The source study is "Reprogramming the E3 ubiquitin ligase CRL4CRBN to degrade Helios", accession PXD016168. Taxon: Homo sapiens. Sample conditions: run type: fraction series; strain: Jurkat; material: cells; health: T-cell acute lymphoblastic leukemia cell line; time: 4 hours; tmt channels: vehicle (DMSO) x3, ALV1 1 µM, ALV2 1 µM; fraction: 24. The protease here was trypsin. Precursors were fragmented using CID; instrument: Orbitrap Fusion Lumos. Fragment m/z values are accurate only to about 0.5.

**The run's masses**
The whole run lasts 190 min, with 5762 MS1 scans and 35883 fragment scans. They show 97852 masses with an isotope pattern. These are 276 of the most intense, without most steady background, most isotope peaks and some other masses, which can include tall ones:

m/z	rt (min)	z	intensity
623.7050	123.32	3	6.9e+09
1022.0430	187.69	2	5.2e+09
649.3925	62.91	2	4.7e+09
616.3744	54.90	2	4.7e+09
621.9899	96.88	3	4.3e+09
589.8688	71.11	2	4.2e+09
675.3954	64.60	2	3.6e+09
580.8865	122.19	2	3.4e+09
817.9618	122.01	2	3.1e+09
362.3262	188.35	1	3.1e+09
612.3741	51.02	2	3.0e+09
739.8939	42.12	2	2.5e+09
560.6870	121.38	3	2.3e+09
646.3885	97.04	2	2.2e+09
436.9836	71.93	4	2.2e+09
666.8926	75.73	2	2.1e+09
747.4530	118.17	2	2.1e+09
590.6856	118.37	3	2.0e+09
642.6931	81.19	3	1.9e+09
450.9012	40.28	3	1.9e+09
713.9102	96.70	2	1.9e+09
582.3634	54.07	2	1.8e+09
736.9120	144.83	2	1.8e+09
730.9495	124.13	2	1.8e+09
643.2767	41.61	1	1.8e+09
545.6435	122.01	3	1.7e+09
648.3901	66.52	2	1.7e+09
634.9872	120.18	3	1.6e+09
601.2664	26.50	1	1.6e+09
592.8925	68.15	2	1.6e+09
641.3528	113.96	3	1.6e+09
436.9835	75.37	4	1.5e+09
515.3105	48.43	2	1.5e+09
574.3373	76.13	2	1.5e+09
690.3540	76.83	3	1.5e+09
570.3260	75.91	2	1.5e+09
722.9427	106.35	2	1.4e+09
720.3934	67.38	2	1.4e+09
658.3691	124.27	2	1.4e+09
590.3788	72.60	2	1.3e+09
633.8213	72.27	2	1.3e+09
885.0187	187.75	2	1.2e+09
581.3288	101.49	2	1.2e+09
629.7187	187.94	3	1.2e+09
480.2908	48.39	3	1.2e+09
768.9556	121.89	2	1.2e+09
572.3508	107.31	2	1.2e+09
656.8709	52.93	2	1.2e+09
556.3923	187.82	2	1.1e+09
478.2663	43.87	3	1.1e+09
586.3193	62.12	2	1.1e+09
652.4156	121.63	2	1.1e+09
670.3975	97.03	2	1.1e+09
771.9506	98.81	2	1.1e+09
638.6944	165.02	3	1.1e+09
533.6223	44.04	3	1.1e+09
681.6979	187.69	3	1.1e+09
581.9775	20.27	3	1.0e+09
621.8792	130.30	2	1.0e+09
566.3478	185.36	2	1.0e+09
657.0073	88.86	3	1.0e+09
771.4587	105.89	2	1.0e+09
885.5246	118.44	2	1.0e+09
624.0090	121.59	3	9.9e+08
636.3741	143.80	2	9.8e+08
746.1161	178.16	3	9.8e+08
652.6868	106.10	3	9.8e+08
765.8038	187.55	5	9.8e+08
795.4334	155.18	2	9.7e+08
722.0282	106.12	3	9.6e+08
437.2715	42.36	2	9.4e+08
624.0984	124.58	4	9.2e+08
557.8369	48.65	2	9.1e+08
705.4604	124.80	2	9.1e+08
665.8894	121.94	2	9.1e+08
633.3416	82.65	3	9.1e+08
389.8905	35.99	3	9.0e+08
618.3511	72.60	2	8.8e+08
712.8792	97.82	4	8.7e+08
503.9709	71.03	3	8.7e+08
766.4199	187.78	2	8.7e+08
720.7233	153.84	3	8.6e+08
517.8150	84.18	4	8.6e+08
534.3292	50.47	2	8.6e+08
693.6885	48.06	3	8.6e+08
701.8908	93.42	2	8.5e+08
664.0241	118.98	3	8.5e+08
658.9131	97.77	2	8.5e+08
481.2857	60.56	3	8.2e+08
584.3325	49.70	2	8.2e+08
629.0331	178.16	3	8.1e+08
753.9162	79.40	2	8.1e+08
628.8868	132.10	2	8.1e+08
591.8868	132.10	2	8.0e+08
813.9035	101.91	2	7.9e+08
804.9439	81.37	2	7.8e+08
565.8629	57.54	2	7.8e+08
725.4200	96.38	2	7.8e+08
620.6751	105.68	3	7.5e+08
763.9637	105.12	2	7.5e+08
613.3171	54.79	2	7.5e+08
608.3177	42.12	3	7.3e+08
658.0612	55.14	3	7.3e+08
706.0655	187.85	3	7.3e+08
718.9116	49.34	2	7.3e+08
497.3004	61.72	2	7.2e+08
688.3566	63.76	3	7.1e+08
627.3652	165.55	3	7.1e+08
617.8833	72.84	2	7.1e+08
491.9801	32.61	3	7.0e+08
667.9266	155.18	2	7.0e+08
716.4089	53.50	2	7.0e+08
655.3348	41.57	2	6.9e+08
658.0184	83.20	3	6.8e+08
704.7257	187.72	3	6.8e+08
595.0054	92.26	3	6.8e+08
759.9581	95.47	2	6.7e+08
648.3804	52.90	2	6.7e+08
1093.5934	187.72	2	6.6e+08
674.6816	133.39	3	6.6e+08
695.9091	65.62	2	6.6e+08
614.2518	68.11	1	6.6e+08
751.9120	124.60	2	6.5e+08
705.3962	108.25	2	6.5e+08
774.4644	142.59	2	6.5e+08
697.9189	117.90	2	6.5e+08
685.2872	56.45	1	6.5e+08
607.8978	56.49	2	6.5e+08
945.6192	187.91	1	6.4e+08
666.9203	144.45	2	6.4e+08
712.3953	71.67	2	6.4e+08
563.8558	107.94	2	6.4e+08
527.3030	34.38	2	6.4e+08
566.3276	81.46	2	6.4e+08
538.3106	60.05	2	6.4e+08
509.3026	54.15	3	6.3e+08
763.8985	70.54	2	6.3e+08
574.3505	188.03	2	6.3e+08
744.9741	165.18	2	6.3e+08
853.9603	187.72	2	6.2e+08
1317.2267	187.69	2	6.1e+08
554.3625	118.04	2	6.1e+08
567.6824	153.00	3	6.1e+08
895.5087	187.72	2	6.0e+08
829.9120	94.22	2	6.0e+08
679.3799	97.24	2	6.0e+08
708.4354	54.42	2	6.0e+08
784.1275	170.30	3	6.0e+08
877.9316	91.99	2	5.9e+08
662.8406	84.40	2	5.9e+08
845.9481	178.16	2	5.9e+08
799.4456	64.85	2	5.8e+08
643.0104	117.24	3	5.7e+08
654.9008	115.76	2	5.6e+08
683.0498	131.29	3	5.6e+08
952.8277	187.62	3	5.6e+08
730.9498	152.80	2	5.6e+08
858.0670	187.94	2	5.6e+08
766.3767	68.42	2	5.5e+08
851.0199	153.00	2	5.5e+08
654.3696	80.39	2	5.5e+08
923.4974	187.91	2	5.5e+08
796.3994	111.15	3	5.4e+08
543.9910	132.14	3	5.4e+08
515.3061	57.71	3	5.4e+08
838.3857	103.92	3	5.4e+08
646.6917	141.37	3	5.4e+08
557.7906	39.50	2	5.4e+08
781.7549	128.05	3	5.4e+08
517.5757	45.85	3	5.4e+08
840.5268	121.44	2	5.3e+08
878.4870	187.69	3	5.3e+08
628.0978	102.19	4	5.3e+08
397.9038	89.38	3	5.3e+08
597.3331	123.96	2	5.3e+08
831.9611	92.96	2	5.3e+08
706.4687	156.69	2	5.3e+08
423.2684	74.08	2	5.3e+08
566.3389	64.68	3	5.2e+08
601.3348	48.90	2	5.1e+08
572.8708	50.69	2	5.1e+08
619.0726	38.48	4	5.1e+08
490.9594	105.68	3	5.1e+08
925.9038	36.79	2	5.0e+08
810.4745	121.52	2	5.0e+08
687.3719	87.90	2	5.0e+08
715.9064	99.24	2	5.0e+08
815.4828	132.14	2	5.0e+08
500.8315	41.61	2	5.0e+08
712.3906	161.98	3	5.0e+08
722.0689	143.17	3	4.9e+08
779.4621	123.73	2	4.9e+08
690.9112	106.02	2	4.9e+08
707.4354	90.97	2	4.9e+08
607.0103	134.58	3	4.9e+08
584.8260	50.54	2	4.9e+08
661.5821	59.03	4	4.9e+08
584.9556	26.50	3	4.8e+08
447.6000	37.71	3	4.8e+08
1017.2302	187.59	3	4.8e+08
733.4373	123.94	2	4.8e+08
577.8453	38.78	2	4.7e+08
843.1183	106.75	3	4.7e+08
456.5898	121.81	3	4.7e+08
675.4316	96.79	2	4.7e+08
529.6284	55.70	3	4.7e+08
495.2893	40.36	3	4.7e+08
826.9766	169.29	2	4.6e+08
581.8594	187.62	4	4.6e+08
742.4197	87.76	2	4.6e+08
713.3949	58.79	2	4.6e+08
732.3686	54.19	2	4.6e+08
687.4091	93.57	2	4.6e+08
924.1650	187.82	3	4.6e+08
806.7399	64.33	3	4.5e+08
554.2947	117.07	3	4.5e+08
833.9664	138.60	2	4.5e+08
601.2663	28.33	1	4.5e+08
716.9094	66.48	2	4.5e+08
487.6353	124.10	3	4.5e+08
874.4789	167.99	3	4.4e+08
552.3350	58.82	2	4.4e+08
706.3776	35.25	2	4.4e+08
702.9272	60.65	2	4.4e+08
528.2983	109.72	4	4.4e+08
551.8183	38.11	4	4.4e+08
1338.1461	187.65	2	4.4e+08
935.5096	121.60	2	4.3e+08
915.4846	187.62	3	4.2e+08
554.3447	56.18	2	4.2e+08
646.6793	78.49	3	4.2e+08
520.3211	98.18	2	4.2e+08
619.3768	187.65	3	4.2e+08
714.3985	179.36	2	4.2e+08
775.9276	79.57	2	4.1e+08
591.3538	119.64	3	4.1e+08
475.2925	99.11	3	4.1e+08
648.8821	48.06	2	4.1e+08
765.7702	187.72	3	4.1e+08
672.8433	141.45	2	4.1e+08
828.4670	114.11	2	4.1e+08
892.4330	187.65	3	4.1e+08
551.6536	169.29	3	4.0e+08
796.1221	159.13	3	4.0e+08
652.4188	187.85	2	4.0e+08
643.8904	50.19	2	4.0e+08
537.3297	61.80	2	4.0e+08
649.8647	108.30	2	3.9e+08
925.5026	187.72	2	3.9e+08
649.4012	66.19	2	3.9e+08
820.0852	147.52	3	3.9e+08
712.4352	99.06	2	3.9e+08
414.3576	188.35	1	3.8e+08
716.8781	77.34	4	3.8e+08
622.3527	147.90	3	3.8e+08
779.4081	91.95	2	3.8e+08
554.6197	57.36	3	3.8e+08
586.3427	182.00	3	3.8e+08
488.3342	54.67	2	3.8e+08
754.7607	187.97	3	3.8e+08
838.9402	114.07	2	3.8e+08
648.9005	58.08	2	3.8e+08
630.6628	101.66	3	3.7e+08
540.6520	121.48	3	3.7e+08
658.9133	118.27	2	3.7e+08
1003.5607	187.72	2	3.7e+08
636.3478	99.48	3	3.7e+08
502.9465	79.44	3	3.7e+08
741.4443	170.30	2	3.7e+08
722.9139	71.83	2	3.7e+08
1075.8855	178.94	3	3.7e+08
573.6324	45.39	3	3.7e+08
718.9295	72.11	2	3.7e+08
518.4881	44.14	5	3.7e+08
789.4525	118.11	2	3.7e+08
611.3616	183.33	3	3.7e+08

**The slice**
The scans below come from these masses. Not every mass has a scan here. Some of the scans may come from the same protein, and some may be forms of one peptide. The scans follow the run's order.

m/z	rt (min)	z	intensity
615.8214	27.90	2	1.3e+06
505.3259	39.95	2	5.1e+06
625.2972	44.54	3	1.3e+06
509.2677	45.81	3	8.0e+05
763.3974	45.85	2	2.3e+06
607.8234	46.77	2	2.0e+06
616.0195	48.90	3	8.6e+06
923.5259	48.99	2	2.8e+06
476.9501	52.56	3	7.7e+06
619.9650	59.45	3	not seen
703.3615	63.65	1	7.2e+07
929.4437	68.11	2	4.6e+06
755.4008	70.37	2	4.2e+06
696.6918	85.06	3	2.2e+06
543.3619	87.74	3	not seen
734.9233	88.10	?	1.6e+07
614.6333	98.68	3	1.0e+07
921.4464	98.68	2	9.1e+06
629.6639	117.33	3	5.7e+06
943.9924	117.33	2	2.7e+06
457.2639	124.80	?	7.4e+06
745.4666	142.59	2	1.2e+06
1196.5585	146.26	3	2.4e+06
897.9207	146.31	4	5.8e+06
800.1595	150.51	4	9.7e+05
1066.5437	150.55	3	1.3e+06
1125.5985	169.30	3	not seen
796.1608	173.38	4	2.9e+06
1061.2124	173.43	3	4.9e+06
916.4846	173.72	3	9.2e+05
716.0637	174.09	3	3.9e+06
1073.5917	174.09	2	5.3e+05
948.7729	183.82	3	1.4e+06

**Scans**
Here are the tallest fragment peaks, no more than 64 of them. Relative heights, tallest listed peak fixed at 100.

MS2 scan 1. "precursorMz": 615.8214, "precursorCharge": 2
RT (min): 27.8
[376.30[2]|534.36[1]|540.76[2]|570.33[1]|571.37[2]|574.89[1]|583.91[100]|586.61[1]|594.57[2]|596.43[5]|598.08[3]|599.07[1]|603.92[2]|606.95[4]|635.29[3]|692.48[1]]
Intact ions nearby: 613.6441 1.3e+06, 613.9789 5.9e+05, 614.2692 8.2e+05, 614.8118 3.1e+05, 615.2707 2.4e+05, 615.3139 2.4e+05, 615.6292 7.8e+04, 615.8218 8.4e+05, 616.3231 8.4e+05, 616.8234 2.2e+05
Ranking: {"(tmt)-EM(ox)EGPPGLR": "fairly confident, 90%"}
Protein: GDH/6PGL endoplasmic bifunctional protein (H6PD, O95479)
Fragment ions: y6 (596.43); precursor-H2O++ (606.95); b3 (635.29)

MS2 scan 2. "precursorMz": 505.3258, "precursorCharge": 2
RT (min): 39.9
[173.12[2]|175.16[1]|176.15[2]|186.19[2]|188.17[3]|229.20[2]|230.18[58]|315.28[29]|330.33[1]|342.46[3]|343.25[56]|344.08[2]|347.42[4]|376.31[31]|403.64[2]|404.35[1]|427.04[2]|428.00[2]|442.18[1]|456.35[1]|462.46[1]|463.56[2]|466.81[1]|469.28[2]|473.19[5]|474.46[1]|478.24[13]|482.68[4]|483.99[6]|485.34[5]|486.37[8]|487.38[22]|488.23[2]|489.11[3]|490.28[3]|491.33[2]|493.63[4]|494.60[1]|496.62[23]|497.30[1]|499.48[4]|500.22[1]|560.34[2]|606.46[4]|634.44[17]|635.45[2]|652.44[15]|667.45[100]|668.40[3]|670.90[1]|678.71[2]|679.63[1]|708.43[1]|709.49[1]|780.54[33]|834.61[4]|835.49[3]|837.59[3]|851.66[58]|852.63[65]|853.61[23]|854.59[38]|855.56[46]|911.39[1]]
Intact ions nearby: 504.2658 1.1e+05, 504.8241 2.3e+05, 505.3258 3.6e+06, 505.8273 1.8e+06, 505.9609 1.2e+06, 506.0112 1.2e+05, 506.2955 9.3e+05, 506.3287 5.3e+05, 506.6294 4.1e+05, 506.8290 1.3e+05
Ranking: no peptide assigned

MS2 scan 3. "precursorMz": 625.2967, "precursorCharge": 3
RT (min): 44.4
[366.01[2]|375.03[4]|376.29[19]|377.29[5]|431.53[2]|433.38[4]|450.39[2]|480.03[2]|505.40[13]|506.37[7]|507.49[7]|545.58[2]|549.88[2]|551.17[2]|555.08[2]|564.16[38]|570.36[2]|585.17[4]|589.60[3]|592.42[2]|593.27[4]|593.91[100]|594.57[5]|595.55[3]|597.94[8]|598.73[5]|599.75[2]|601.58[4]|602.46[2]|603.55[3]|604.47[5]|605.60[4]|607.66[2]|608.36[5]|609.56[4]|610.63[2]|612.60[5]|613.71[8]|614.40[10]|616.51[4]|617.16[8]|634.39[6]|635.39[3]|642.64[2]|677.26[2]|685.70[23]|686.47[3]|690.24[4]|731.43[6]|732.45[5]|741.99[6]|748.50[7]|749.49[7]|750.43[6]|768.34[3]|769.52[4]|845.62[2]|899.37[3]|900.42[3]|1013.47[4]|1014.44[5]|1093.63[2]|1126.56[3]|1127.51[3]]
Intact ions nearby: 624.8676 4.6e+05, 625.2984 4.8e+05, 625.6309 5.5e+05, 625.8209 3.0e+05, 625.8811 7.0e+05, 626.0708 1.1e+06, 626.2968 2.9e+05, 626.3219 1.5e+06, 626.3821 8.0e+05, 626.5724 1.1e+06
Ranking: {"(tmt)-M(ox)M(ox)EDMNLNEEK(tmt)": "fairly confident, 90%", "(tmt)-M(ox)MEDM(ox)NLNEEK(tmt)": "doubtful, 5%"}
Protein: Protein diaphanous homolog 2 (DIAPH2, O60879)
Fragment ions, taking the likeliest candidate: y1 (376.29); y2 (505.40); b7++ (564.16); y3 (634.39); b9++ (685.70); y4-NH3 (731.43); y4 (748.50); b4 (768.34); b5 (899.37); b6 (1013.47); b7 (1126.56)

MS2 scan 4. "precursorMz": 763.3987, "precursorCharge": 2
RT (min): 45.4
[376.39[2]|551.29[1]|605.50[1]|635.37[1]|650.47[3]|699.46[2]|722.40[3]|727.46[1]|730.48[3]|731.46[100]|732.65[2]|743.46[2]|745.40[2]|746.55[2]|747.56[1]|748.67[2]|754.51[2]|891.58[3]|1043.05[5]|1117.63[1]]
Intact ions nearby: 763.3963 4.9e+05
Ranking: {"(tmt)-TGYVLQPESM(ox)R": "fairly confident, 90%"}
Protein: 1-phosphatidylinositol 4,5-bisphosphate phosphodiesterase gamma-2 (PLCG2, P16885)
Fragment ions: b4 (650.47); y6-H2O (745.40); b6 (891.58); b8 (1117.63)

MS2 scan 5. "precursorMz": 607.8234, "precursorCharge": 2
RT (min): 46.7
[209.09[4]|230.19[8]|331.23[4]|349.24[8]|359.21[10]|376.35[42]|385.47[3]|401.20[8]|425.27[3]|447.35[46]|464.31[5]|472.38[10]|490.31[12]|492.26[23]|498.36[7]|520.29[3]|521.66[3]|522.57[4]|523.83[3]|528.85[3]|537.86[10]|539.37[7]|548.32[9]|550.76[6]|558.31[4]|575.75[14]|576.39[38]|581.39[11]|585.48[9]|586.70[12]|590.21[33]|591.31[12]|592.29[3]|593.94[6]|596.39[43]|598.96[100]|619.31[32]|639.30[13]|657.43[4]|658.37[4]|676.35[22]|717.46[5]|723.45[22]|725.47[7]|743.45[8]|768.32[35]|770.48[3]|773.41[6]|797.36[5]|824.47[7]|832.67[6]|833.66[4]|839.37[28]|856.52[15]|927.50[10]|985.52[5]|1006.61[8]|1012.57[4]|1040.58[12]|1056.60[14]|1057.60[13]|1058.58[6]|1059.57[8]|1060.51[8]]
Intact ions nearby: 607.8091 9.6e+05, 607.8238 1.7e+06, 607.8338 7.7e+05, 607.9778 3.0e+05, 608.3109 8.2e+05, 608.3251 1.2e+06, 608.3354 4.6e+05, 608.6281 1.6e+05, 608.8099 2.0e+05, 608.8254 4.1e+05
Ranking: {"(tmt)-EMEGPPGLR": "confident, 99%"}
Protein: GDH/6PGL endoplasmic bifunctional protein (H6PD, O95479)
Fragment ions: a1 (331.23); b1 (359.21); y4-NH3 (425.27); b2-H2O (472.38); b2 (490.31); y5 (539.37); y6 (596.39); precursor-H2O++ (598.96); b3 (619.31); b4 (676.35); y7 (725.47); b5 (773.41); y8-NH3 (839.37); y8 (856.52); b7 (927.50); a8 (1012.57); b8 (1040.58)

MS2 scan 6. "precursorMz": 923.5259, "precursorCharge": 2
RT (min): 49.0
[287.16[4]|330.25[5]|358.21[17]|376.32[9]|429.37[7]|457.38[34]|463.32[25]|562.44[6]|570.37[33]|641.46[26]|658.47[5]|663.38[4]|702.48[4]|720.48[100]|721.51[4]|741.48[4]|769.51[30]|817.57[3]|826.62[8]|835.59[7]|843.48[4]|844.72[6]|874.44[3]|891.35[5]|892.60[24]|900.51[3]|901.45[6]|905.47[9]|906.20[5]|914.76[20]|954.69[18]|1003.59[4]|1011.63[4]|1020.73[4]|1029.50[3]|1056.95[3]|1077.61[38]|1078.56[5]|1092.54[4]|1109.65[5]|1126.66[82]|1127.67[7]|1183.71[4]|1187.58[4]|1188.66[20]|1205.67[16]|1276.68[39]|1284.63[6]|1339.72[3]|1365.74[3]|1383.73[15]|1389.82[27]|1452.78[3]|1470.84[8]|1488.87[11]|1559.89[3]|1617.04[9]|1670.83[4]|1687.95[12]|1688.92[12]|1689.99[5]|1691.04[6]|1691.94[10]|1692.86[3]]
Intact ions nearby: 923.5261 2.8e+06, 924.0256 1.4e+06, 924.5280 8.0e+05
Ranking: {"(tmt)-GAVLAQGQGDGTVSK(tmt)": "confident, 99%"}
Protein: DNA-binding protein RFX5 (RFX5, P48382)
Fragment ions: b1 (287.16); a2 (330.25); b2 (358.21); y1 (376.32); a3 (429.37); b3 (457.38); y2 (463.32); y3 (562.44); b4 (570.37); b5 (641.46); y4 (663.38); y5-H2O (702.48); y5 (720.48); y5 M+1 (721.51); a6 (741.48); b6 (769.51); y6-H2O (817.57); b7 (826.62); y6 (835.59); y7-H2O (874.44); y7 (892.60); precursor-H2O++ (914.76); b8 (954.69); y8-NH3 (1003.59); b9 (1011.63); y8 (1020.73); y9 (1077.61); y9 M+1 (1078.56); b10-NH3 (1109.65); b10 (1126.66); b10 M+1 (1127.67); b11 (1183.71); y10-H2O (1187.58); y10-NH3 (1188.66); y10 (1205.67); y11 (1276.68); b12 (1284.63); b13-H2O (1365.74); b13 (1383.73); y12 (1389.82); b14-H2O (1452.78); b14 (1470.84); y13 (1488.87); y14 (1559.89)

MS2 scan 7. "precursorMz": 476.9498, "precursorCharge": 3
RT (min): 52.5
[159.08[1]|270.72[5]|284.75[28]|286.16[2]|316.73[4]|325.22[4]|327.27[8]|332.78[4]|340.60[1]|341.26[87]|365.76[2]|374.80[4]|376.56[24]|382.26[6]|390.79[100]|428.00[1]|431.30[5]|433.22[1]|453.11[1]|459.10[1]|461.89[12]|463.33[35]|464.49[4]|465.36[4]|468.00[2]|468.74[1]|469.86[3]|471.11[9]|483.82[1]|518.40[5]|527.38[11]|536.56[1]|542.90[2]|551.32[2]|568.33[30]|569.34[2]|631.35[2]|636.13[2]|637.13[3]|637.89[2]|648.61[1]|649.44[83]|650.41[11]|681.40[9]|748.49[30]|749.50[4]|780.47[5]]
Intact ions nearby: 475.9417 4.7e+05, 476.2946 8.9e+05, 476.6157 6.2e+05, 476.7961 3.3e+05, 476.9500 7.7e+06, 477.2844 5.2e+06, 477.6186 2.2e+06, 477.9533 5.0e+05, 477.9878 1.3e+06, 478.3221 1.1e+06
Ranking: {"(tmt)-SNHLVWSK(tmt)": "confident, 99%"}
Protein: Bifunctional phosphoribosylaminoimidazole carboxylase/phosphoribosylaminoimidazole succinocarboxamide synthetase (PAICS, P22234)
Fragment ions: b3++ (284.75); y3++ (325.22); b4++ (341.26); y4++ (374.80); b5++ (390.79); y2 (463.33); y2 M+1 (464.49); precursor-H2O+++ (471.11); b7-H2O++ (518.40); b7++ (527.38); b3 (568.33); b3 M+1 (569.34); y3 (649.44); y3 M+1 (650.41); b4 (681.40); y4 (748.49); y4 M+1 (749.50); b5 (780.47)

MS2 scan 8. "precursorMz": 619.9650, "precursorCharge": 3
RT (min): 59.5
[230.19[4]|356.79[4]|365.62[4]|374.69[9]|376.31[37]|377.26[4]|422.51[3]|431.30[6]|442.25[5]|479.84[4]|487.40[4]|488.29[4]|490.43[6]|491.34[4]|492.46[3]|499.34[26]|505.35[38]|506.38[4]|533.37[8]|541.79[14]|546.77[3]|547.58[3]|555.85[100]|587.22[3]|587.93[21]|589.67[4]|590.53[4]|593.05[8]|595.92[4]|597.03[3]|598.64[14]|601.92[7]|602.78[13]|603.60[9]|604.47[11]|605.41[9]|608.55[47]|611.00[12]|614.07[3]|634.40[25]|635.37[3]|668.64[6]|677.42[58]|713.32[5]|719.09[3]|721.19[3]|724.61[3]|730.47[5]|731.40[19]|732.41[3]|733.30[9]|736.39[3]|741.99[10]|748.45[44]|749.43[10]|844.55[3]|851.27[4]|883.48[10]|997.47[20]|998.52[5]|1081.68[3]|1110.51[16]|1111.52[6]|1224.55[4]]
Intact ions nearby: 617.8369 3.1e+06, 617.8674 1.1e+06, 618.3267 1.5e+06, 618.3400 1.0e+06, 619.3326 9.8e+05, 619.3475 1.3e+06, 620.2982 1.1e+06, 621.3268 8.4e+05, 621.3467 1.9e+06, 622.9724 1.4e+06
Compared with scan 3, this peptide measures about 16.00 Da lighter. Shared peaks include scan 3's y1, y2, y3 and y4. Moved by the same mass, divided by the ion's charge: scan 3's b5 to 883.48, b6 to 997.47, b7 to 1110.51, b7++ to 555.85, b9++ to 677.42.
Ranking: {"(tmt)-MMEDM(ox)NLNEEK(tmt)": "leaning, 65%", "(tmt)-MM(ox)EDMNLNEEK(tmt)": "doubtful, 20%", "(tmt)-M(ox)MEDMNLNEEK(tmt)": "doubtful, 15%"}
Protein: Protein diaphanous homolog 2 (DIAPH2, O60879)
Fragment ions, taking the likeliest candidate: y4++ (374.69); y1 (376.31); y1 M+1 (377.26); y5++ (431.30); b5++ (442.25); y2-H2O (487.40); b6++ (499.34); y2 (505.35); y2 M+1 (506.38); b7-H2O++ (546.77); b7++ (555.85); y3 (634.40); y3 M+1 (635.37); b9++ (677.42); y4-H2O (730.47); y4-NH3 (731.40); y4-NH3 M+1 (732.41); b10-H2O++ or b10-NH3++ (733.30); b4 (736.39); b10++ (741.99); y4 (748.45); b5 (883.48); b6 (997.47); b6 M+1 (998.52); b7 (1110.51); b7 M+1 (1111.52); b8 (1224.55)

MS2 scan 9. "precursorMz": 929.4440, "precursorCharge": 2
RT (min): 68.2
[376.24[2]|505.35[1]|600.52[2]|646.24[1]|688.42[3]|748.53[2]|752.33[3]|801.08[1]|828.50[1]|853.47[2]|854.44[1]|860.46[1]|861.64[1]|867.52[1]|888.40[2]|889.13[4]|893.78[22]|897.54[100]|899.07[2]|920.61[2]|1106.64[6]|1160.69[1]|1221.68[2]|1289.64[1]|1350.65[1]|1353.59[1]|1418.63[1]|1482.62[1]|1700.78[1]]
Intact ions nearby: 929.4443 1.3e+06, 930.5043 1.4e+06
Ranking: {"(tmt)-M(ox)MEDMNLNEEK(tmt)": "tentative, 60%", "(tmt)-MM(ox)EDMNLNEEK(tmt)": "doubtful, 30%"}
Protein: Protein diaphanous homolog 2 (DIAPH2, O60879)
Fragment ions, taking the likeliest candidate: y2 (505.35); b4 (752.33); y7 (1106.64); b9 (1353.59); b10 (1482.62)

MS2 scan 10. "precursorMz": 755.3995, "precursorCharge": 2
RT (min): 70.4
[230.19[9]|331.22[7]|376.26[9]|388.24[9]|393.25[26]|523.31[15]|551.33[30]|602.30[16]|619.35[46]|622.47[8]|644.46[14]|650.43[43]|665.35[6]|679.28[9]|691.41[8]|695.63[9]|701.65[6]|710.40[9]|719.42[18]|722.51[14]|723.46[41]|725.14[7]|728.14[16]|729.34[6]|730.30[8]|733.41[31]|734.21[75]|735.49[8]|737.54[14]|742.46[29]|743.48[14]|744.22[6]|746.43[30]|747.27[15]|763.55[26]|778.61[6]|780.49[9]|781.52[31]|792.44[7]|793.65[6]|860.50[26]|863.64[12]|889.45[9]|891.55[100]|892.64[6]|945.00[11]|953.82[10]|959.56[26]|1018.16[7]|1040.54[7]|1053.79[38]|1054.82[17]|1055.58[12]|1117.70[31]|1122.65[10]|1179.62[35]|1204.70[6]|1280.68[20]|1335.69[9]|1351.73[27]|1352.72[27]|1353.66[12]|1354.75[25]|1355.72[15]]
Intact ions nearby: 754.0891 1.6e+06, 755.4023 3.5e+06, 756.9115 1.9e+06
Against scan 4, the neutral mass is about 16.00 Da lighter. Shared peaks include scan 4's b4, b6 and b8.
Ranking: {"(tmt)-TGYVLQPESMR": "confident, 99%"}
Protein: 1-phosphatidylinositol 4,5-bisphosphate phosphodiesterase gamma-2 (PLCG2, P16885)
Fragment ions: b1 (331.22); y3-NH3 (376.26); b2 (388.24); y3 (393.25); a3 (523.31); b3 (551.33); y5-NH3 (602.30); y5 (619.35); a4 (622.47); b4 (650.43); a5 (735.49); precursor-H2O++ (746.43); b5 (763.55); y7 (860.50); b6 (891.55); b6 M+1 (892.64); y8 (959.56); b8 (1117.70); y9 (1122.65); y10 (1179.62); b9 (1204.70); b10 (1335.69)

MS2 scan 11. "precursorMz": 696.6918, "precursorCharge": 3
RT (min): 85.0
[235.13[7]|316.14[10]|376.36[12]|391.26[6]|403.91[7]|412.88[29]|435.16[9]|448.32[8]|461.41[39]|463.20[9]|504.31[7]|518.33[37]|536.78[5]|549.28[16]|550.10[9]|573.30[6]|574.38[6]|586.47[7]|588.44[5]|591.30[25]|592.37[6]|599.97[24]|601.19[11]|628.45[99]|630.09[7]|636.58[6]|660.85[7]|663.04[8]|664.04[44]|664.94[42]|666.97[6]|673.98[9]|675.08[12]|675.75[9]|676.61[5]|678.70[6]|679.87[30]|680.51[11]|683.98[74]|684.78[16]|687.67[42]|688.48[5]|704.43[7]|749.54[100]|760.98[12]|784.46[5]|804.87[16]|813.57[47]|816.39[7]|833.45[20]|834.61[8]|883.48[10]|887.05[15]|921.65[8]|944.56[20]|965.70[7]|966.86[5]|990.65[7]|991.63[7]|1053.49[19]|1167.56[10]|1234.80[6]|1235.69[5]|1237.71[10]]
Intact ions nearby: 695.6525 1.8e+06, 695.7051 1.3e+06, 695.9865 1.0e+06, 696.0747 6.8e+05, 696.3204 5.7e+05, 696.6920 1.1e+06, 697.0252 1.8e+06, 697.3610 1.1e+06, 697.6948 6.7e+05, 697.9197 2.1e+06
Ranking: {"AEDFQIEGYNPHPTIK(tmt)": "confident, 99%"}
Protein: Thymidylate synthase (TYMS, P04818)
Fragment ions: b3 (316.14); y1 (376.36); y5++ (412.88); y6++ (461.41); b4 (463.20); b9-H2O++ or y7++ (518.33); b5-H2O (573.30); b5-NH3 (574.38); b5 (591.30); b5 M+1 (592.37); y8++ (599.97); y9++ (628.45); y10-H2O++ (683.98); y4 (687.67); y4 M+1 (688.48); b6 (704.43); y11++ (749.54); y12++ (813.57); b7-NH3 (816.39); b7 (833.45); b7 M+1 (834.61); y13++ (887.05); y6 (921.65); y14++ (944.56); b9 (1053.49); b10 (1167.56); y9-H2O (1237.71)

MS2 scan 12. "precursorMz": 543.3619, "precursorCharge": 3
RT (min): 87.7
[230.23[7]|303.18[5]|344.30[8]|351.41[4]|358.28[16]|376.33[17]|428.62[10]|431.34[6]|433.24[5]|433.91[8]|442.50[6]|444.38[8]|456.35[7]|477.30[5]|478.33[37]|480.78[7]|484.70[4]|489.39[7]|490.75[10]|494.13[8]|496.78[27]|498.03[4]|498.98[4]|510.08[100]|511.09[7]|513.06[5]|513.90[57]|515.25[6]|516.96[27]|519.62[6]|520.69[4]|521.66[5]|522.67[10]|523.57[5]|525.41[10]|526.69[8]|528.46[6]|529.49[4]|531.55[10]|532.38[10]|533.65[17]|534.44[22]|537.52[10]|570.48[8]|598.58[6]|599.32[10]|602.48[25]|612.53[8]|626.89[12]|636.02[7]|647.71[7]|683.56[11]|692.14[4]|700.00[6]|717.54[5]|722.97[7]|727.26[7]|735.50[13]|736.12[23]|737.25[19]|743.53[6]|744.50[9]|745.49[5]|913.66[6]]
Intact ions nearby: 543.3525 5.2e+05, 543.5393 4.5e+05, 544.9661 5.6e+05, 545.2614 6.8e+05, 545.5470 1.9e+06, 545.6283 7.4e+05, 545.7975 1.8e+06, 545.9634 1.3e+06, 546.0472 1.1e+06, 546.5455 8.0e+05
Ranking: {"(tmt)-QK(tmt)PVDLLK(tmt)": "fairly confident, 85%"}
Protein: 1-phosphatidylinositol 4,5-bisphosphate phosphodiesterase gamma-2 (PLCG2, P16885)
Fragment ions: y1 (376.33); b4++ (456.35); y2 (489.39); b5++ (513.90); precursor-H2O+++ (537.52); b6++ (570.48); y3 (602.48); b7++ or y7-H2O++ (626.89); y7++ (636.02); y4 (717.54); y6 (913.66)

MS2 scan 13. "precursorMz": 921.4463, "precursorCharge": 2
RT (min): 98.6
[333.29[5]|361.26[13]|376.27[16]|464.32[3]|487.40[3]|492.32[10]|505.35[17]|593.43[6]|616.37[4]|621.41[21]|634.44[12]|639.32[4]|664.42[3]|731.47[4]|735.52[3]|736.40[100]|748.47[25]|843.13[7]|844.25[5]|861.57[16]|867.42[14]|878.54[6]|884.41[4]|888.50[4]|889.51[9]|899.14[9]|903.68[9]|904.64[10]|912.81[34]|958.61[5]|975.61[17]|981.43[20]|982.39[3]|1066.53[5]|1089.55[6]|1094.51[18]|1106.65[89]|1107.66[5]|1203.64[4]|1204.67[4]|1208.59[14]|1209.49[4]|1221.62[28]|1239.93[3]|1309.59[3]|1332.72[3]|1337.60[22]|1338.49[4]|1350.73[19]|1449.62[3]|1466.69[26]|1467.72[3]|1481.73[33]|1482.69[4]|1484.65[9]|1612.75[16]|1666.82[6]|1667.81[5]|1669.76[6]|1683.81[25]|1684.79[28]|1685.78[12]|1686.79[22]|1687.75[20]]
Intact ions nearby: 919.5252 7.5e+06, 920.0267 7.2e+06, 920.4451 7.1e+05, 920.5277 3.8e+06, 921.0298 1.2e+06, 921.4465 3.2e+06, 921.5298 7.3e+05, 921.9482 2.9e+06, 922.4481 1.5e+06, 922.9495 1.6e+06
Against scan 3, the neutral mass is about 31.99 Da lighter. The peaks in common include that scan's y1, y2, y3 and y4. Shifted by that mass: scan 3's b4 to 736.40, b5 to 867.42, b6 to 981.43, b7 to 1094.51.
Ranking: {"(tmt)-MMEDMNLNEEK(tmt)": "confident, 99%"}
Protein: Protein diaphanous homolog 2 (DIAPH2, O60879)
Fragment ions: a1 (333.29); b1 (361.26); y1 (376.27); a2 (464.32); y2-H2O (487.40); b2 (492.32); y2 (505.35); a3 (593.43); y3-H2O (616.37); b3 (621.41); y3 (634.44); y4-NH3 (731.47); b4 (736.40); y4 (748.47); y5 (861.57); b5 (867.42); precursor-H2O++ (912.81); y6-NH3 (958.61); y6 (975.61); b6 (981.43); b6 M+1 (982.39); a7 (1066.53); y7-NH3 (1089.55); b7 (1094.51); y7 (1106.65); y7 M+1 (1107.66); y8-H2O (1203.64); b8 (1208.59); b8 M+1 (1209.49); y8 (1221.62); a9 (1309.59); y9-H2O (1332.72); b9 (1337.60); b9 M+1 (1338.49); y9 (1350.73); b10-NH3 (1449.62); b10 (1466.69); b10 M+1 (1467.72); y10 (1481.73); y10 M+1 (1482.69)

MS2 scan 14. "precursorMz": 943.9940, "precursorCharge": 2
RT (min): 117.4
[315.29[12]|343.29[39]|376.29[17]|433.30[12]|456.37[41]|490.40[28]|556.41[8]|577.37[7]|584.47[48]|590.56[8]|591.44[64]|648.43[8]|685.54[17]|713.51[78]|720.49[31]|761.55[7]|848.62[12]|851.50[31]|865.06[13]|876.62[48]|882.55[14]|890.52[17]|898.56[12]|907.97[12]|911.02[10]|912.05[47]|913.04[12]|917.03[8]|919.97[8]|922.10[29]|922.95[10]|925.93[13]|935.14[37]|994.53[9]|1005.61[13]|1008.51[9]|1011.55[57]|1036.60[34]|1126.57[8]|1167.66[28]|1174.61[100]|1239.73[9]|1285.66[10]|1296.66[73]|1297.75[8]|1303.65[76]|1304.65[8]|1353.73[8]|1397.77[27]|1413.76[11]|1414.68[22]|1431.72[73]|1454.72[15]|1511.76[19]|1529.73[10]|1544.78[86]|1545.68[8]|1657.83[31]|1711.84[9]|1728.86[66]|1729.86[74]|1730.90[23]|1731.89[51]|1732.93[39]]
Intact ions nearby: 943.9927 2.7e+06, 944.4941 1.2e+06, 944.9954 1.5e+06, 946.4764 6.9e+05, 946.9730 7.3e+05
Ranking: {"(tmt)-LLQEYC(cam)METGGK(tmt)": "confident, 99%"}
Protein: 1-phosphatidylinositol 4,5-bisphosphate phosphodiesterase gamma-2 (PLCG2, P16885)
Fragment ions: a1 (315.29); b1 (343.29); y1 (376.29); y2 (433.30); b2 (456.37); y3 (490.40); a3 (556.41); b3 (584.47); y4 (591.44); a4 (685.54); b4 (713.51); y5 (720.49); a5 (848.62); y6 (851.50); b5 (876.62); precursor-H2O++ (935.14); y7-NH3 (994.53); y7 (1011.55); b6 (1036.60); b7 (1167.66); y8 (1174.61); y9-H2O (1285.66); b8 (1296.66); b8 M+1 (1297.75); y9 (1303.65); y9 M+1 (1304.65); b9 (1397.77); y10-H2O (1413.76); y10-NH3 (1414.68); y10 (1431.72); b10 (1454.72); b11 (1511.76); y11 (1544.78); y11 M+1 (1545.68)

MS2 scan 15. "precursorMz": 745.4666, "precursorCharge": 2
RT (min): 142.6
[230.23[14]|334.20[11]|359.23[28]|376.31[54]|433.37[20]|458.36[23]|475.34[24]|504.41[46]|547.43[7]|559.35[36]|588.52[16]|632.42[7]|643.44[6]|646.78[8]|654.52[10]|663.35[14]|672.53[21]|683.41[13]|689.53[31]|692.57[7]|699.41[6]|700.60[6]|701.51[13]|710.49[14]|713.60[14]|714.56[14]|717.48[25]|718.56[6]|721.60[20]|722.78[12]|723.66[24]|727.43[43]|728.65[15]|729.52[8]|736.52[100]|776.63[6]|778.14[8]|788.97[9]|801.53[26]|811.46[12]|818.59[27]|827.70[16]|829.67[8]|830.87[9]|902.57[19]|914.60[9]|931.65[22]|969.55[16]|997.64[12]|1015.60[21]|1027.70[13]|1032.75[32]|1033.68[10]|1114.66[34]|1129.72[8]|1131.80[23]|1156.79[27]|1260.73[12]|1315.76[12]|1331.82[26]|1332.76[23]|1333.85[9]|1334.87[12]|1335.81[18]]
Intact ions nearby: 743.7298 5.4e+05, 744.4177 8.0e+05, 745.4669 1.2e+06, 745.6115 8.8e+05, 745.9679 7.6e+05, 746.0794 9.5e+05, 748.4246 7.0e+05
Ranking: {"(tmt)-EVTLETLVK(tmt)": "confident, 99%"}
Protein: RNA-binding protein 43 (RBM43, Q6ZSC3)
Fragment ions: b1 (359.23); y1 (376.31); b2 (458.36); y2 (475.34); b3 (559.35); y3 (588.52); b4-H2O (654.52); b4 or y4-NH3 (672.53); y4 (689.53); precursor-H2O++ (736.52); b5 (801.53); y5 (818.59); b6 (902.57); y6-NH3 (914.60); y6 (931.65); b7-H2O (997.64); b7 (1015.60); y7 (1032.75); y7 M+1 (1033.68); b8 (1114.66); y8 (1131.80)

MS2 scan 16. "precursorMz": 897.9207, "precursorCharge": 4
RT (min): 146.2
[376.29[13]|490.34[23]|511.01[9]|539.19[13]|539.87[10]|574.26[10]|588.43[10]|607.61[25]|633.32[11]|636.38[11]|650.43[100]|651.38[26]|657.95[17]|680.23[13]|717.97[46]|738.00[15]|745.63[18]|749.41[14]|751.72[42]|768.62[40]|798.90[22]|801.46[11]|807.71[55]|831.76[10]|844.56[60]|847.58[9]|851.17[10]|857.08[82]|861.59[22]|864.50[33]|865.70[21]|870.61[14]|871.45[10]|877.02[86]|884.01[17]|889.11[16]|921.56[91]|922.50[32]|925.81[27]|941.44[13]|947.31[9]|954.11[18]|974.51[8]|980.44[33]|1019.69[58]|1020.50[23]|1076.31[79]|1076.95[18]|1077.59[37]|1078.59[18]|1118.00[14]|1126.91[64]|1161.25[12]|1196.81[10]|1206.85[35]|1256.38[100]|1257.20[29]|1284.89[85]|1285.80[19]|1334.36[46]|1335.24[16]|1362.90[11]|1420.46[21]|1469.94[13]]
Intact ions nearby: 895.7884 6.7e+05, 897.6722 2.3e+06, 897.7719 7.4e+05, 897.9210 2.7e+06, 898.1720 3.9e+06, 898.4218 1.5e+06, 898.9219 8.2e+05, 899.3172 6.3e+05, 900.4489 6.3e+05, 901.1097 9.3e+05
Ranking: {"(tmt)-NDDSRPWLTC(cam)SC(cam)QGMLTC(cam)VGVGDVC(cam)NK(tmt) selected as M+1": "fairly confident, 90%", "(tmt)-NDDSRPWLTC(cam)SC(cam)Q(deam)GMLTC(cam)VGVGDVC(cam)NK(tmt)": "doubtful, 5%"}
Protein: KICSTOR complex protein ITFG2 (ITFG2, Q969R8)
Fragment ions, taking the likeliest candidate: y1 (376.29); y2 (490.34); y7++ (511.01); b3 (574.26); b8++ (607.61); y3-NH3 or a4 (633.32); y3 (650.43); y3 M+1 (651.38); b9++ (657.95); b10++ (738.00); y4 (749.41); b12++ or y14-NH3++ (861.59); y5 (864.50); y6 (921.56); y6 M+1 (922.50); b14++ (954.11); b15++ (1019.69); b16++ (1076.31); y8 (1077.59); y8 M+1 (1078.59); b17-NH3++ or b17-H2O++ (1118.00); b17++ (1126.91); b18++ (1206.85); b19++ (1256.38); b20++ (1284.89); b21++ (1334.36); b22++ (1362.90); b23++ (1420.46); b24++ (1469.94)

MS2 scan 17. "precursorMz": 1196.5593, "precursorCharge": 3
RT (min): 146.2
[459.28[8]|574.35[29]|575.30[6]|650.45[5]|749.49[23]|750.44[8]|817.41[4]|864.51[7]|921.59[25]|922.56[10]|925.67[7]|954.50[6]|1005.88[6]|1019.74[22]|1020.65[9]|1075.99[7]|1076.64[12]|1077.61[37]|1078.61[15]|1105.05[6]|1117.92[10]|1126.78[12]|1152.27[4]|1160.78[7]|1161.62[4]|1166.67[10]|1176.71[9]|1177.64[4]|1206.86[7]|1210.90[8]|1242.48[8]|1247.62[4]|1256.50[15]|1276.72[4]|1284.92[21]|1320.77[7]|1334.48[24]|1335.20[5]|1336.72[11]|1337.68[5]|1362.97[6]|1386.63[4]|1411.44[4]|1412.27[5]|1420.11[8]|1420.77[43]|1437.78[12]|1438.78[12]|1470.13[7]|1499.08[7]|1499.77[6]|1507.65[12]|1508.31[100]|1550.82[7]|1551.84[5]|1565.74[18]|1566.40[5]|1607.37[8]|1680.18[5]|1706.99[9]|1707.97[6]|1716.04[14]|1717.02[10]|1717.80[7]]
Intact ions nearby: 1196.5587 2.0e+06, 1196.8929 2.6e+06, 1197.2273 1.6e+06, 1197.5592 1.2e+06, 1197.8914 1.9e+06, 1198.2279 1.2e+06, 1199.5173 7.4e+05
Ranking: {"(tmt)-NDDSRPWLTC(cam)SC(cam)QGMLTC(cam)VGVGDVC(cam)NK(tmt)": "confident, 99%"}
Protein: KICSTOR complex protein ITFG2 (ITFG2, Q969R8)
Fragment ions: b2 (459.28); b3 (574.35); b3 M+1 (575.30); y3 (650.45); y4 (749.49); y4 M+1 (750.44); b5 (817.41); y5 (864.51); y6 (921.59); y6 M+1 (922.56); b15++ (1019.74); y7 (1020.65); b16++ (1075.99); y8 (1077.61); y8 M+1 (1078.61); b17-H2O++ or b17-NH3++ (1117.92); b17++ (1126.78); y9 (1176.71); y9 M+1 (1177.64); b18++ (1206.86); b19++ (1256.50); b20++ (1284.92); b21++ (1334.48); y10 (1336.72); b22++ (1362.97); b23++ (1420.11); y11 (1437.78); y11 M+1 (1438.78); y24++ (1507.65); y12 (1550.82); y12 M+1 (1551.84)

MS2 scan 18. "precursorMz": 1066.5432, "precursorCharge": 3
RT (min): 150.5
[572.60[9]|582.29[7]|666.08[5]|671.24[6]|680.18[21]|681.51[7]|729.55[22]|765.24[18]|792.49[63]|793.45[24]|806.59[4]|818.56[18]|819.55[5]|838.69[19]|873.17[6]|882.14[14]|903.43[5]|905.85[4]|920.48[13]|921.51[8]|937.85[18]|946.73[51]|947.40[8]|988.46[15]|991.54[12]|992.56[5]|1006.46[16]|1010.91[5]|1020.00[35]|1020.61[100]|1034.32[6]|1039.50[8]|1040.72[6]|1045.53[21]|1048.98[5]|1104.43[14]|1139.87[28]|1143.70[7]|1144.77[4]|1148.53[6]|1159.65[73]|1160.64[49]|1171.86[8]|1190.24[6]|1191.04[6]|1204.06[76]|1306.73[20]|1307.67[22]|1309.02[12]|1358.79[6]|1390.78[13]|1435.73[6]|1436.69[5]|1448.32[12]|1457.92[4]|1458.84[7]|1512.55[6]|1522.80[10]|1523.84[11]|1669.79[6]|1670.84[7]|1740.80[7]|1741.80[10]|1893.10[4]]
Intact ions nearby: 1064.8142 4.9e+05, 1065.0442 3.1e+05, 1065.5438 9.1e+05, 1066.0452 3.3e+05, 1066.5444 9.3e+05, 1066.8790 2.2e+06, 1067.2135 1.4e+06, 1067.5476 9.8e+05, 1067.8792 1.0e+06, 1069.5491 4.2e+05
Ranking: {"(tmt)-PLIQHPIDSQVAM(ox)SEFPAAQPLYDER": "confident, 99%"}
Protein: Protein diaphanous homolog 2 (DIAPH2, O60879)
Fragment ions: b8++ (572.60); y4 (582.29); b10++ (680.18); b4 (681.51); b11++ (729.55); b12++ (765.24); y6 (792.49); y6 M+1 (793.45); b5 (818.56); b5 M+1 (819.55); b13++ (838.69); b14-H2O++ (873.17); b14++ (882.14); y7-NH3 (903.43); y7 (920.48); y7 M+1 (921.51); b15-H2O++ or b15-NH3++ (937.85); b15++ (946.73); y8 (991.54); y8 M+1 (992.56); b16++ (1020.00); y9-NH3 (1045.53); b18++ (1104.43); b19++ (1139.87); b8 (1143.70); b8 M+1 (1144.77); y10 (1159.65); y10 M+1 (1160.64); b20++ (1204.06); y11 (1306.73); b22++ (1309.02); b10 (1358.79); y12 (1435.73); y12 M+1 (1436.69); b11 (1457.92); b25++ (1512.55); y13 (1522.80); y13 M+1 (1523.84); y14 (1669.79); y14 M+1 (1670.84); y15 (1740.80)

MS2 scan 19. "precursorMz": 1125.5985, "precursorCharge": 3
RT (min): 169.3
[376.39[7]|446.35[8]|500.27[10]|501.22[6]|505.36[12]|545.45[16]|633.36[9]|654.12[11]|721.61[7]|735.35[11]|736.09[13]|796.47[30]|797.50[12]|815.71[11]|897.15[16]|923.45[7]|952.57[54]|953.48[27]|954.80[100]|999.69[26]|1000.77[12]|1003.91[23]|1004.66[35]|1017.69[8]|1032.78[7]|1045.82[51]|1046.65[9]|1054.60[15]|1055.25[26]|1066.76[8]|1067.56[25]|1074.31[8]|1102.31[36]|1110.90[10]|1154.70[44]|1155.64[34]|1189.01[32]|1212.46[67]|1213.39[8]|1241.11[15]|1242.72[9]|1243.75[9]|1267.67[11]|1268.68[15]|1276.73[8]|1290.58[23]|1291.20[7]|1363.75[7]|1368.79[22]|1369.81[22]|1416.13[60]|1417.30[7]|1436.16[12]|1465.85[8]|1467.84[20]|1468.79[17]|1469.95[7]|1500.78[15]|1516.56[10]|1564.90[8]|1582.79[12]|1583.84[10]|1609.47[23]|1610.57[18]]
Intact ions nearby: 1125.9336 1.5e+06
Ranking: {"(tmt)-DTVPK(tmt)PPLYC(cam)YDVTISDGVYQEK(tmt)": "confident, 99%"}
Protein: RPA-related protein RADX (RADX, Q6NSI4)
Fragment ions: y1 (376.39); b2 (446.35); b5++ (500.27); y2 (505.36); b3 (545.45); y3 (633.36); b8++ (654.12); y4 (796.47); y4 M+1 (797.50); b10++ (815.71); b11++ (897.15); y6 (952.57); b12++ (954.80); b5 (999.69); b5 M+1 (1000.77); b13++ (1003.91); b14-H2O++ (1045.82); b14++ (1054.60); y7 (1067.56); b15-H2O++ (1102.31); y8 or b16++ (1154.70); y18++ (1189.01); b17++ (1212.46); b18++ (1241.11); y9 (1267.67); b19++ (1290.58); y10 (1368.79); y10 M+1 (1369.81); y20++ (1416.13); b21++ (1436.16); y11 (1467.84); y11 M+1 (1468.79); b9 (1469.95); y12-H2O (1564.90); y12 (1582.79); y12 M+1 (1583.84)

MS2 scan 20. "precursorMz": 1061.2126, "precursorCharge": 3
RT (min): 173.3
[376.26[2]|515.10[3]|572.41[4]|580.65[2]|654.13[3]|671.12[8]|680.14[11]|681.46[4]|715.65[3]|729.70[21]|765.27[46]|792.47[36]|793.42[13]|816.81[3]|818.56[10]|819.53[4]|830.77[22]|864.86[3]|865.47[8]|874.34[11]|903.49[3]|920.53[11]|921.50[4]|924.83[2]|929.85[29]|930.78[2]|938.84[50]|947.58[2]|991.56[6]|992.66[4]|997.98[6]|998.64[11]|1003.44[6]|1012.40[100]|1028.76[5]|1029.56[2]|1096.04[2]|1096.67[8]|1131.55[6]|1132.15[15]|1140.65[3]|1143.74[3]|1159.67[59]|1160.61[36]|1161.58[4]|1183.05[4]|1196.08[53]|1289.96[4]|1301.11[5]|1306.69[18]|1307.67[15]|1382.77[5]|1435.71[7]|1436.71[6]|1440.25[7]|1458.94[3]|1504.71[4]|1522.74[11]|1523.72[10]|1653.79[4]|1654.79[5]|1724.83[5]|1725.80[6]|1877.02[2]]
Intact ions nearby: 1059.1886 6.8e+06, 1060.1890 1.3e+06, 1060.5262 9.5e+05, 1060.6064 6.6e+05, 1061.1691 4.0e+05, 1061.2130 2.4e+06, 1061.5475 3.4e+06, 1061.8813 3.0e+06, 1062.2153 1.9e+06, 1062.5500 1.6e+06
Relative to scan 18, this peptide measures about 15.99 Da lighter. Recurring here: scan 18's b12++, y6, y7, y8, y10, y11, y12 and y13. Moved by the same mass, divided by the ion's charge: scan 18's b13++ to 830.77, b14++ to 874.34, b15++ to 938.84, b16++ to 1012.40, b18++ to 1096.04.
Ranking: {"(tmt)-PLIQHPIDSQVAMSEFPAAQPLYDER": "confident, 99%"}
Protein: Protein diaphanous homolog 2 (DIAPH2, O60879)
Fragment ions: b7++ (515.10); b8++ (572.41); y11++ (654.13); b10-H2O++ (671.12); b10++ (680.14); b4 (681.46); b11++ (729.70); b12++ (765.27); y6 (792.47); y6 M+1 (793.42); b5 (818.56); b5 M+1 (819.53); b13++ (830.77); b14-NH3++ or b14-H2O++ (865.47); b14++ (874.34); y7 (920.53); y7 M+1 (921.50); b15-H2O++ or b15-NH3++ (929.85); b15++ (938.84); y8 (991.56); y8 M+1 (992.66); b16++ (1012.40); b7 (1028.76); b7 M+1 (1029.56); b18++ (1096.04); b8 (1143.74); y10 (1159.67); y10 M+1 (1160.61); b20++ (1196.08); y11 (1306.69); y11 M+1 (1307.67); y12 (1435.71); y12 M+1 (1436.71); y13 (1522.74); y13 M+1 (1523.72); y14 (1653.79); y15 (1724.83); y15 M+1 (1725.80)

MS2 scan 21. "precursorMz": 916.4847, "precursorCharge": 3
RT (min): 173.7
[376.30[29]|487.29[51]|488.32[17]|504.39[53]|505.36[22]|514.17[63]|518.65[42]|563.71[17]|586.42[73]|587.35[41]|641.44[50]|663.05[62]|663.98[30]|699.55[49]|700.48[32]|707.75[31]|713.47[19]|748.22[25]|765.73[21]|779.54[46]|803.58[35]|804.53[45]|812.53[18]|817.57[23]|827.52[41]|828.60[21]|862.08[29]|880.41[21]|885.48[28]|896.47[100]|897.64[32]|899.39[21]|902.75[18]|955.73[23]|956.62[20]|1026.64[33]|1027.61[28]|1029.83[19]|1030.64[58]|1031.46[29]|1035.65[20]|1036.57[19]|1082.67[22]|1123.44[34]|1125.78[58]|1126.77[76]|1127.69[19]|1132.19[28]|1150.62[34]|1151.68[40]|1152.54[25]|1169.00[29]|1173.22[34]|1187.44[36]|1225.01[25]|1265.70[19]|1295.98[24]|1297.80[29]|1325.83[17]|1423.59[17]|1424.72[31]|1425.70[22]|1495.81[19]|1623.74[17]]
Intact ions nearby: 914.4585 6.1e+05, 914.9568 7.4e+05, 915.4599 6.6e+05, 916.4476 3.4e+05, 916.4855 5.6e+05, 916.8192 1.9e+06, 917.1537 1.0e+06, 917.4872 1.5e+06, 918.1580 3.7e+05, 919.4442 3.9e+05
Ranking: {"(tmt)-ASVVLQQAVQAC(cam)IDC(cam)AYHQK(tmt)": "confident, 99%"}
Protein: Polycomb protein SCMH1 (SCMH1, Q96GD3)
Fragment ions: y1 (376.30); b3 (487.29); b3 M+1 (488.32); y2 (504.39); y2 M+1 (505.36); b4 (586.42); y3 (641.44); b11++ (663.05); b5 (699.55); y10++ (748.22); y4 (804.53); b6 (827.52); b6 M+1 (828.60); b7 (955.73); b8 (1026.64); y6 (1035.65); b9 (1125.78); y7 (1150.62); y9 (1423.59)

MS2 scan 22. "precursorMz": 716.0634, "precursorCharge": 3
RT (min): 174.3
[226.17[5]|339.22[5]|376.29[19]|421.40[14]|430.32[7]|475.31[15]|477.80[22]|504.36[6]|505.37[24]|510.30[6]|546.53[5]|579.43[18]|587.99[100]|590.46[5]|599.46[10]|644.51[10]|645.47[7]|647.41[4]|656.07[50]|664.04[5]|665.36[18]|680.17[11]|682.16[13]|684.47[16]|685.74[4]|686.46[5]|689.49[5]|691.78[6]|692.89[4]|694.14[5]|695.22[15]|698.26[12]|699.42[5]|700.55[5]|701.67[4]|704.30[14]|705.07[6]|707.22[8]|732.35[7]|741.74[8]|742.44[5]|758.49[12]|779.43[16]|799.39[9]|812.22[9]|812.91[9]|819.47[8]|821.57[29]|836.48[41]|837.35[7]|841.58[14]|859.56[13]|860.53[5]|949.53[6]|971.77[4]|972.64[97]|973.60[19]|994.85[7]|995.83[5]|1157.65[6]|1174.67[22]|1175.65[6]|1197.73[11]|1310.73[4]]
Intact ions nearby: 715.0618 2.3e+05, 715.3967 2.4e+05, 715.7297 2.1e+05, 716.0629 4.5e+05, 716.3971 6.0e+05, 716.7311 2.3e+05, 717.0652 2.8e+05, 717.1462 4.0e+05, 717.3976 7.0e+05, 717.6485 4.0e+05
Ranking: {"(tmt)-PNGFITLPQLGNC(cam)EK(tmt)": "confident, 99%"}
Protein: Ubiquitin-associated protein 1 (UBAP1, Q9NZ09)
Fragment ions: y1 (376.29); y6++ (475.31); b7-H2O++ (477.80); y2 (505.37); y8++ (587.99); b9-H2O++ (590.46); b9++ (599.46); y9++ (644.51); b10++ (656.07); y3 (665.36); b11++ (684.47); y10++ (695.22); y11-H2O++ (742.44); b5 (758.49); y4 (779.43); y5-NH3 (819.47); b13++ (821.57); y5 (836.48); y5 M+1 (837.35); b6-H2O (841.58); b6 (859.56); b6 M+1 (860.53); y6 (949.53); b7 (972.64); b7 M+1 (973.60); y8-NH3 (1157.65); y8 (1174.67); y8 M+1 (1175.65); b9 (1197.73); b10 (1310.73)

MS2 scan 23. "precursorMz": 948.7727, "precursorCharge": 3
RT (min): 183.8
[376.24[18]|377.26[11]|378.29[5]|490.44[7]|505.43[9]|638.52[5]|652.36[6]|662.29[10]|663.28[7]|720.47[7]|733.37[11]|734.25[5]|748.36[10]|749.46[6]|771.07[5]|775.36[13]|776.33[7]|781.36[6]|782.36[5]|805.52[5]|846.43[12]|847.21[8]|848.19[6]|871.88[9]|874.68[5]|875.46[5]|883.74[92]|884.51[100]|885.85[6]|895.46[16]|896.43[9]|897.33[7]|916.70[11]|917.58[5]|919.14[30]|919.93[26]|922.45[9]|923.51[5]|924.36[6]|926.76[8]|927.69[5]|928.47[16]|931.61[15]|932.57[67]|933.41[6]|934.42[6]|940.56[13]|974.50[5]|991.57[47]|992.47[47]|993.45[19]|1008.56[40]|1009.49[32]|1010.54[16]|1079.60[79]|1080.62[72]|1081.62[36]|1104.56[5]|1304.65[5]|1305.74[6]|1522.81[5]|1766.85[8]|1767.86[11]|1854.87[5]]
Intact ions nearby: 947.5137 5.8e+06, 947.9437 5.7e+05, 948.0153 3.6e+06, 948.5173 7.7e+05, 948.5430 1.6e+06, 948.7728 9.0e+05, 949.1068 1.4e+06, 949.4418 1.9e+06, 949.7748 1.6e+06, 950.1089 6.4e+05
Ranking: {"(tmt)-C(cam)GETAFIAPQC(cam)EM(ox)IPIEW(diox)VC(cam)R": "doubtful, 35%"}
Protein: Bifunctional phosphoribosylaminoimidazole carboxylase/phosphoribosylaminoimidazole succinocarboxamide synthetase (PAICS, P22234), if the peptide is right
Fragment ions: y4 (652.36); a5 (720.47); b5 (748.36); b5 M+1 (749.46); y11++ (771.07); y5 (781.36); y13++ (883.74); b6 (895.46); b6 M+1 (896.43); y14++ (919.14); y7-NH3 (974.50); y7 (991.57); b7 (1008.56); b7 M+1 (1009.49); b8 (1079.60); y8 (1104.56); b10 (1304.65)

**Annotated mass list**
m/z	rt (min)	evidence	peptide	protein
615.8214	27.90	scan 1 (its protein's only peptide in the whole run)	(tmt)-EM(ox)EGPPGLR	H6PD (rests on one peptide)
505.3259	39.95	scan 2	not assigned	-
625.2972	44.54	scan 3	(tmt)-M(ox)M(ox)EDMNLNEEK(tmt) (site uncertain)	DIAPH2
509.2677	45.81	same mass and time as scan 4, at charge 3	(tmt)-TGYVLQPESM(ox)R	PLCG2
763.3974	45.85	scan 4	(tmt)-TGYVLQPESM(ox)R	PLCG2
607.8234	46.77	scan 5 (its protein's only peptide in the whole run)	(tmt)-EMEGPPGLR	H6PD (rests on one peptide)
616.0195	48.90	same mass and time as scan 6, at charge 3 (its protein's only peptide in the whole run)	(tmt)-GAVLAQGQGDGTVSK(tmt)	RFX5 (rests on one peptide)
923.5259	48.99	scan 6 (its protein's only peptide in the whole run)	(tmt)-GAVLAQGQGDGTVSK(tmt)	RFX5 (rests on one peptide)
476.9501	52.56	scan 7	(tmt)-SNHLVWSK(tmt)	PAICS
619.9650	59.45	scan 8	(tmt)-MMEDM(ox)NLNEEK(tmt) (site uncertain)	DIAPH2
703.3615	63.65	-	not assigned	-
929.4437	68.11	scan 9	(tmt)-M(ox)MEDMNLNEEK(tmt) (site uncertain)	DIAPH2
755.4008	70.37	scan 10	(tmt)-TGYVLQPESMR	PLCG2
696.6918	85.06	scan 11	AEDFQIEGYNPHPTIK(tmt)	TYMS
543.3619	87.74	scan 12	(tmt)-QK(tmt)PVDLLK(tmt)	PLCG2
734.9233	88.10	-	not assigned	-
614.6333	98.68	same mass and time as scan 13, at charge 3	(tmt)-MMEDMNLNEEK(tmt)	DIAPH2
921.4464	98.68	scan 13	(tmt)-MMEDMNLNEEK(tmt)	DIAPH2
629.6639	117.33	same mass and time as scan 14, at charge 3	(tmt)-LLQEYC(cam)METGGK(tmt)	PLCG2
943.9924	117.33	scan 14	(tmt)-LLQEYC(cam)METGGK(tmt)	PLCG2
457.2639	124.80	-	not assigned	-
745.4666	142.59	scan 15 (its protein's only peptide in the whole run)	(tmt)-EVTLETLVK(tmt)	RBM43 (rests on one peptide)
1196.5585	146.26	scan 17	(tmt)-NDDSRPWLTC(cam)SC(cam)QGMLTC(cam)VGVGDVC(cam)NK(tmt)	ITFG2
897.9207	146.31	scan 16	(tmt)-NDDSRPWLTC(cam)SC(cam)QGMLTC(cam)VGVGDVC(cam)NK(tmt) selected as M+1	ITFG2
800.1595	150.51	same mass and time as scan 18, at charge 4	(tmt)-PLIQHPIDSQVAM(ox)SEFPAAQPLYDER	DIAPH2
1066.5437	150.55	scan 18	(tmt)-PLIQHPIDSQVAM(ox)SEFPAAQPLYDER	DIAPH2
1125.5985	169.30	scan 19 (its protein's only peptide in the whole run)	(tmt)-DTVPK(tmt)PPLYC(cam)YDVTISDGVYQEK(tmt)	RADX (rests on one peptide)
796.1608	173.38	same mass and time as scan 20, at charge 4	(tmt)-PLIQHPIDSQVAMSEFPAAQPLYDER	DIAPH2
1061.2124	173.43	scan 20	(tmt)-PLIQHPIDSQVAMSEFPAAQPLYDER	DIAPH2
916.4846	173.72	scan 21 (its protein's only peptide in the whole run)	(tmt)-ASVVLQQAVQAC(cam)IDC(cam)AYHQK(tmt)	SCMH1 (rests on one peptide)
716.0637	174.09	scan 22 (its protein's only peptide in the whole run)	(tmt)-PNGFITLPQLGNC(cam)EK(tmt)	UBAP1 (rests on one peptide)
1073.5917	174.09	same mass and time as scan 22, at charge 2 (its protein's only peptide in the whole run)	(tmt)-PNGFITLPQLGNC(cam)EK(tmt)	UBAP1 (rests on one peptide)
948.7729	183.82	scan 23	(tmt)-C(cam)GETAFIAPQC(cam)EM(ox)IPIEW(diox)VC(cam)R (only a guess)	PAICS, if the peptide is right

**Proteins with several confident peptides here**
- Scans 3, 8, 9, 13, 18 and 20: 2 peptides of Protein diaphanous homolog 2 (DIAPH2, O60879). These scans cover residues 72-97 and 113-123 of its 1101 residues.
- Scans 4, 10, 12 and 14: 3 peptides of 1-phosphatidylinositol 4,5-bisphosphate phosphodiesterase gamma-2 (PLCG2, P16885). These scans cover residues 546-557, 969-976 and 1034-1044 of its 1265 residues.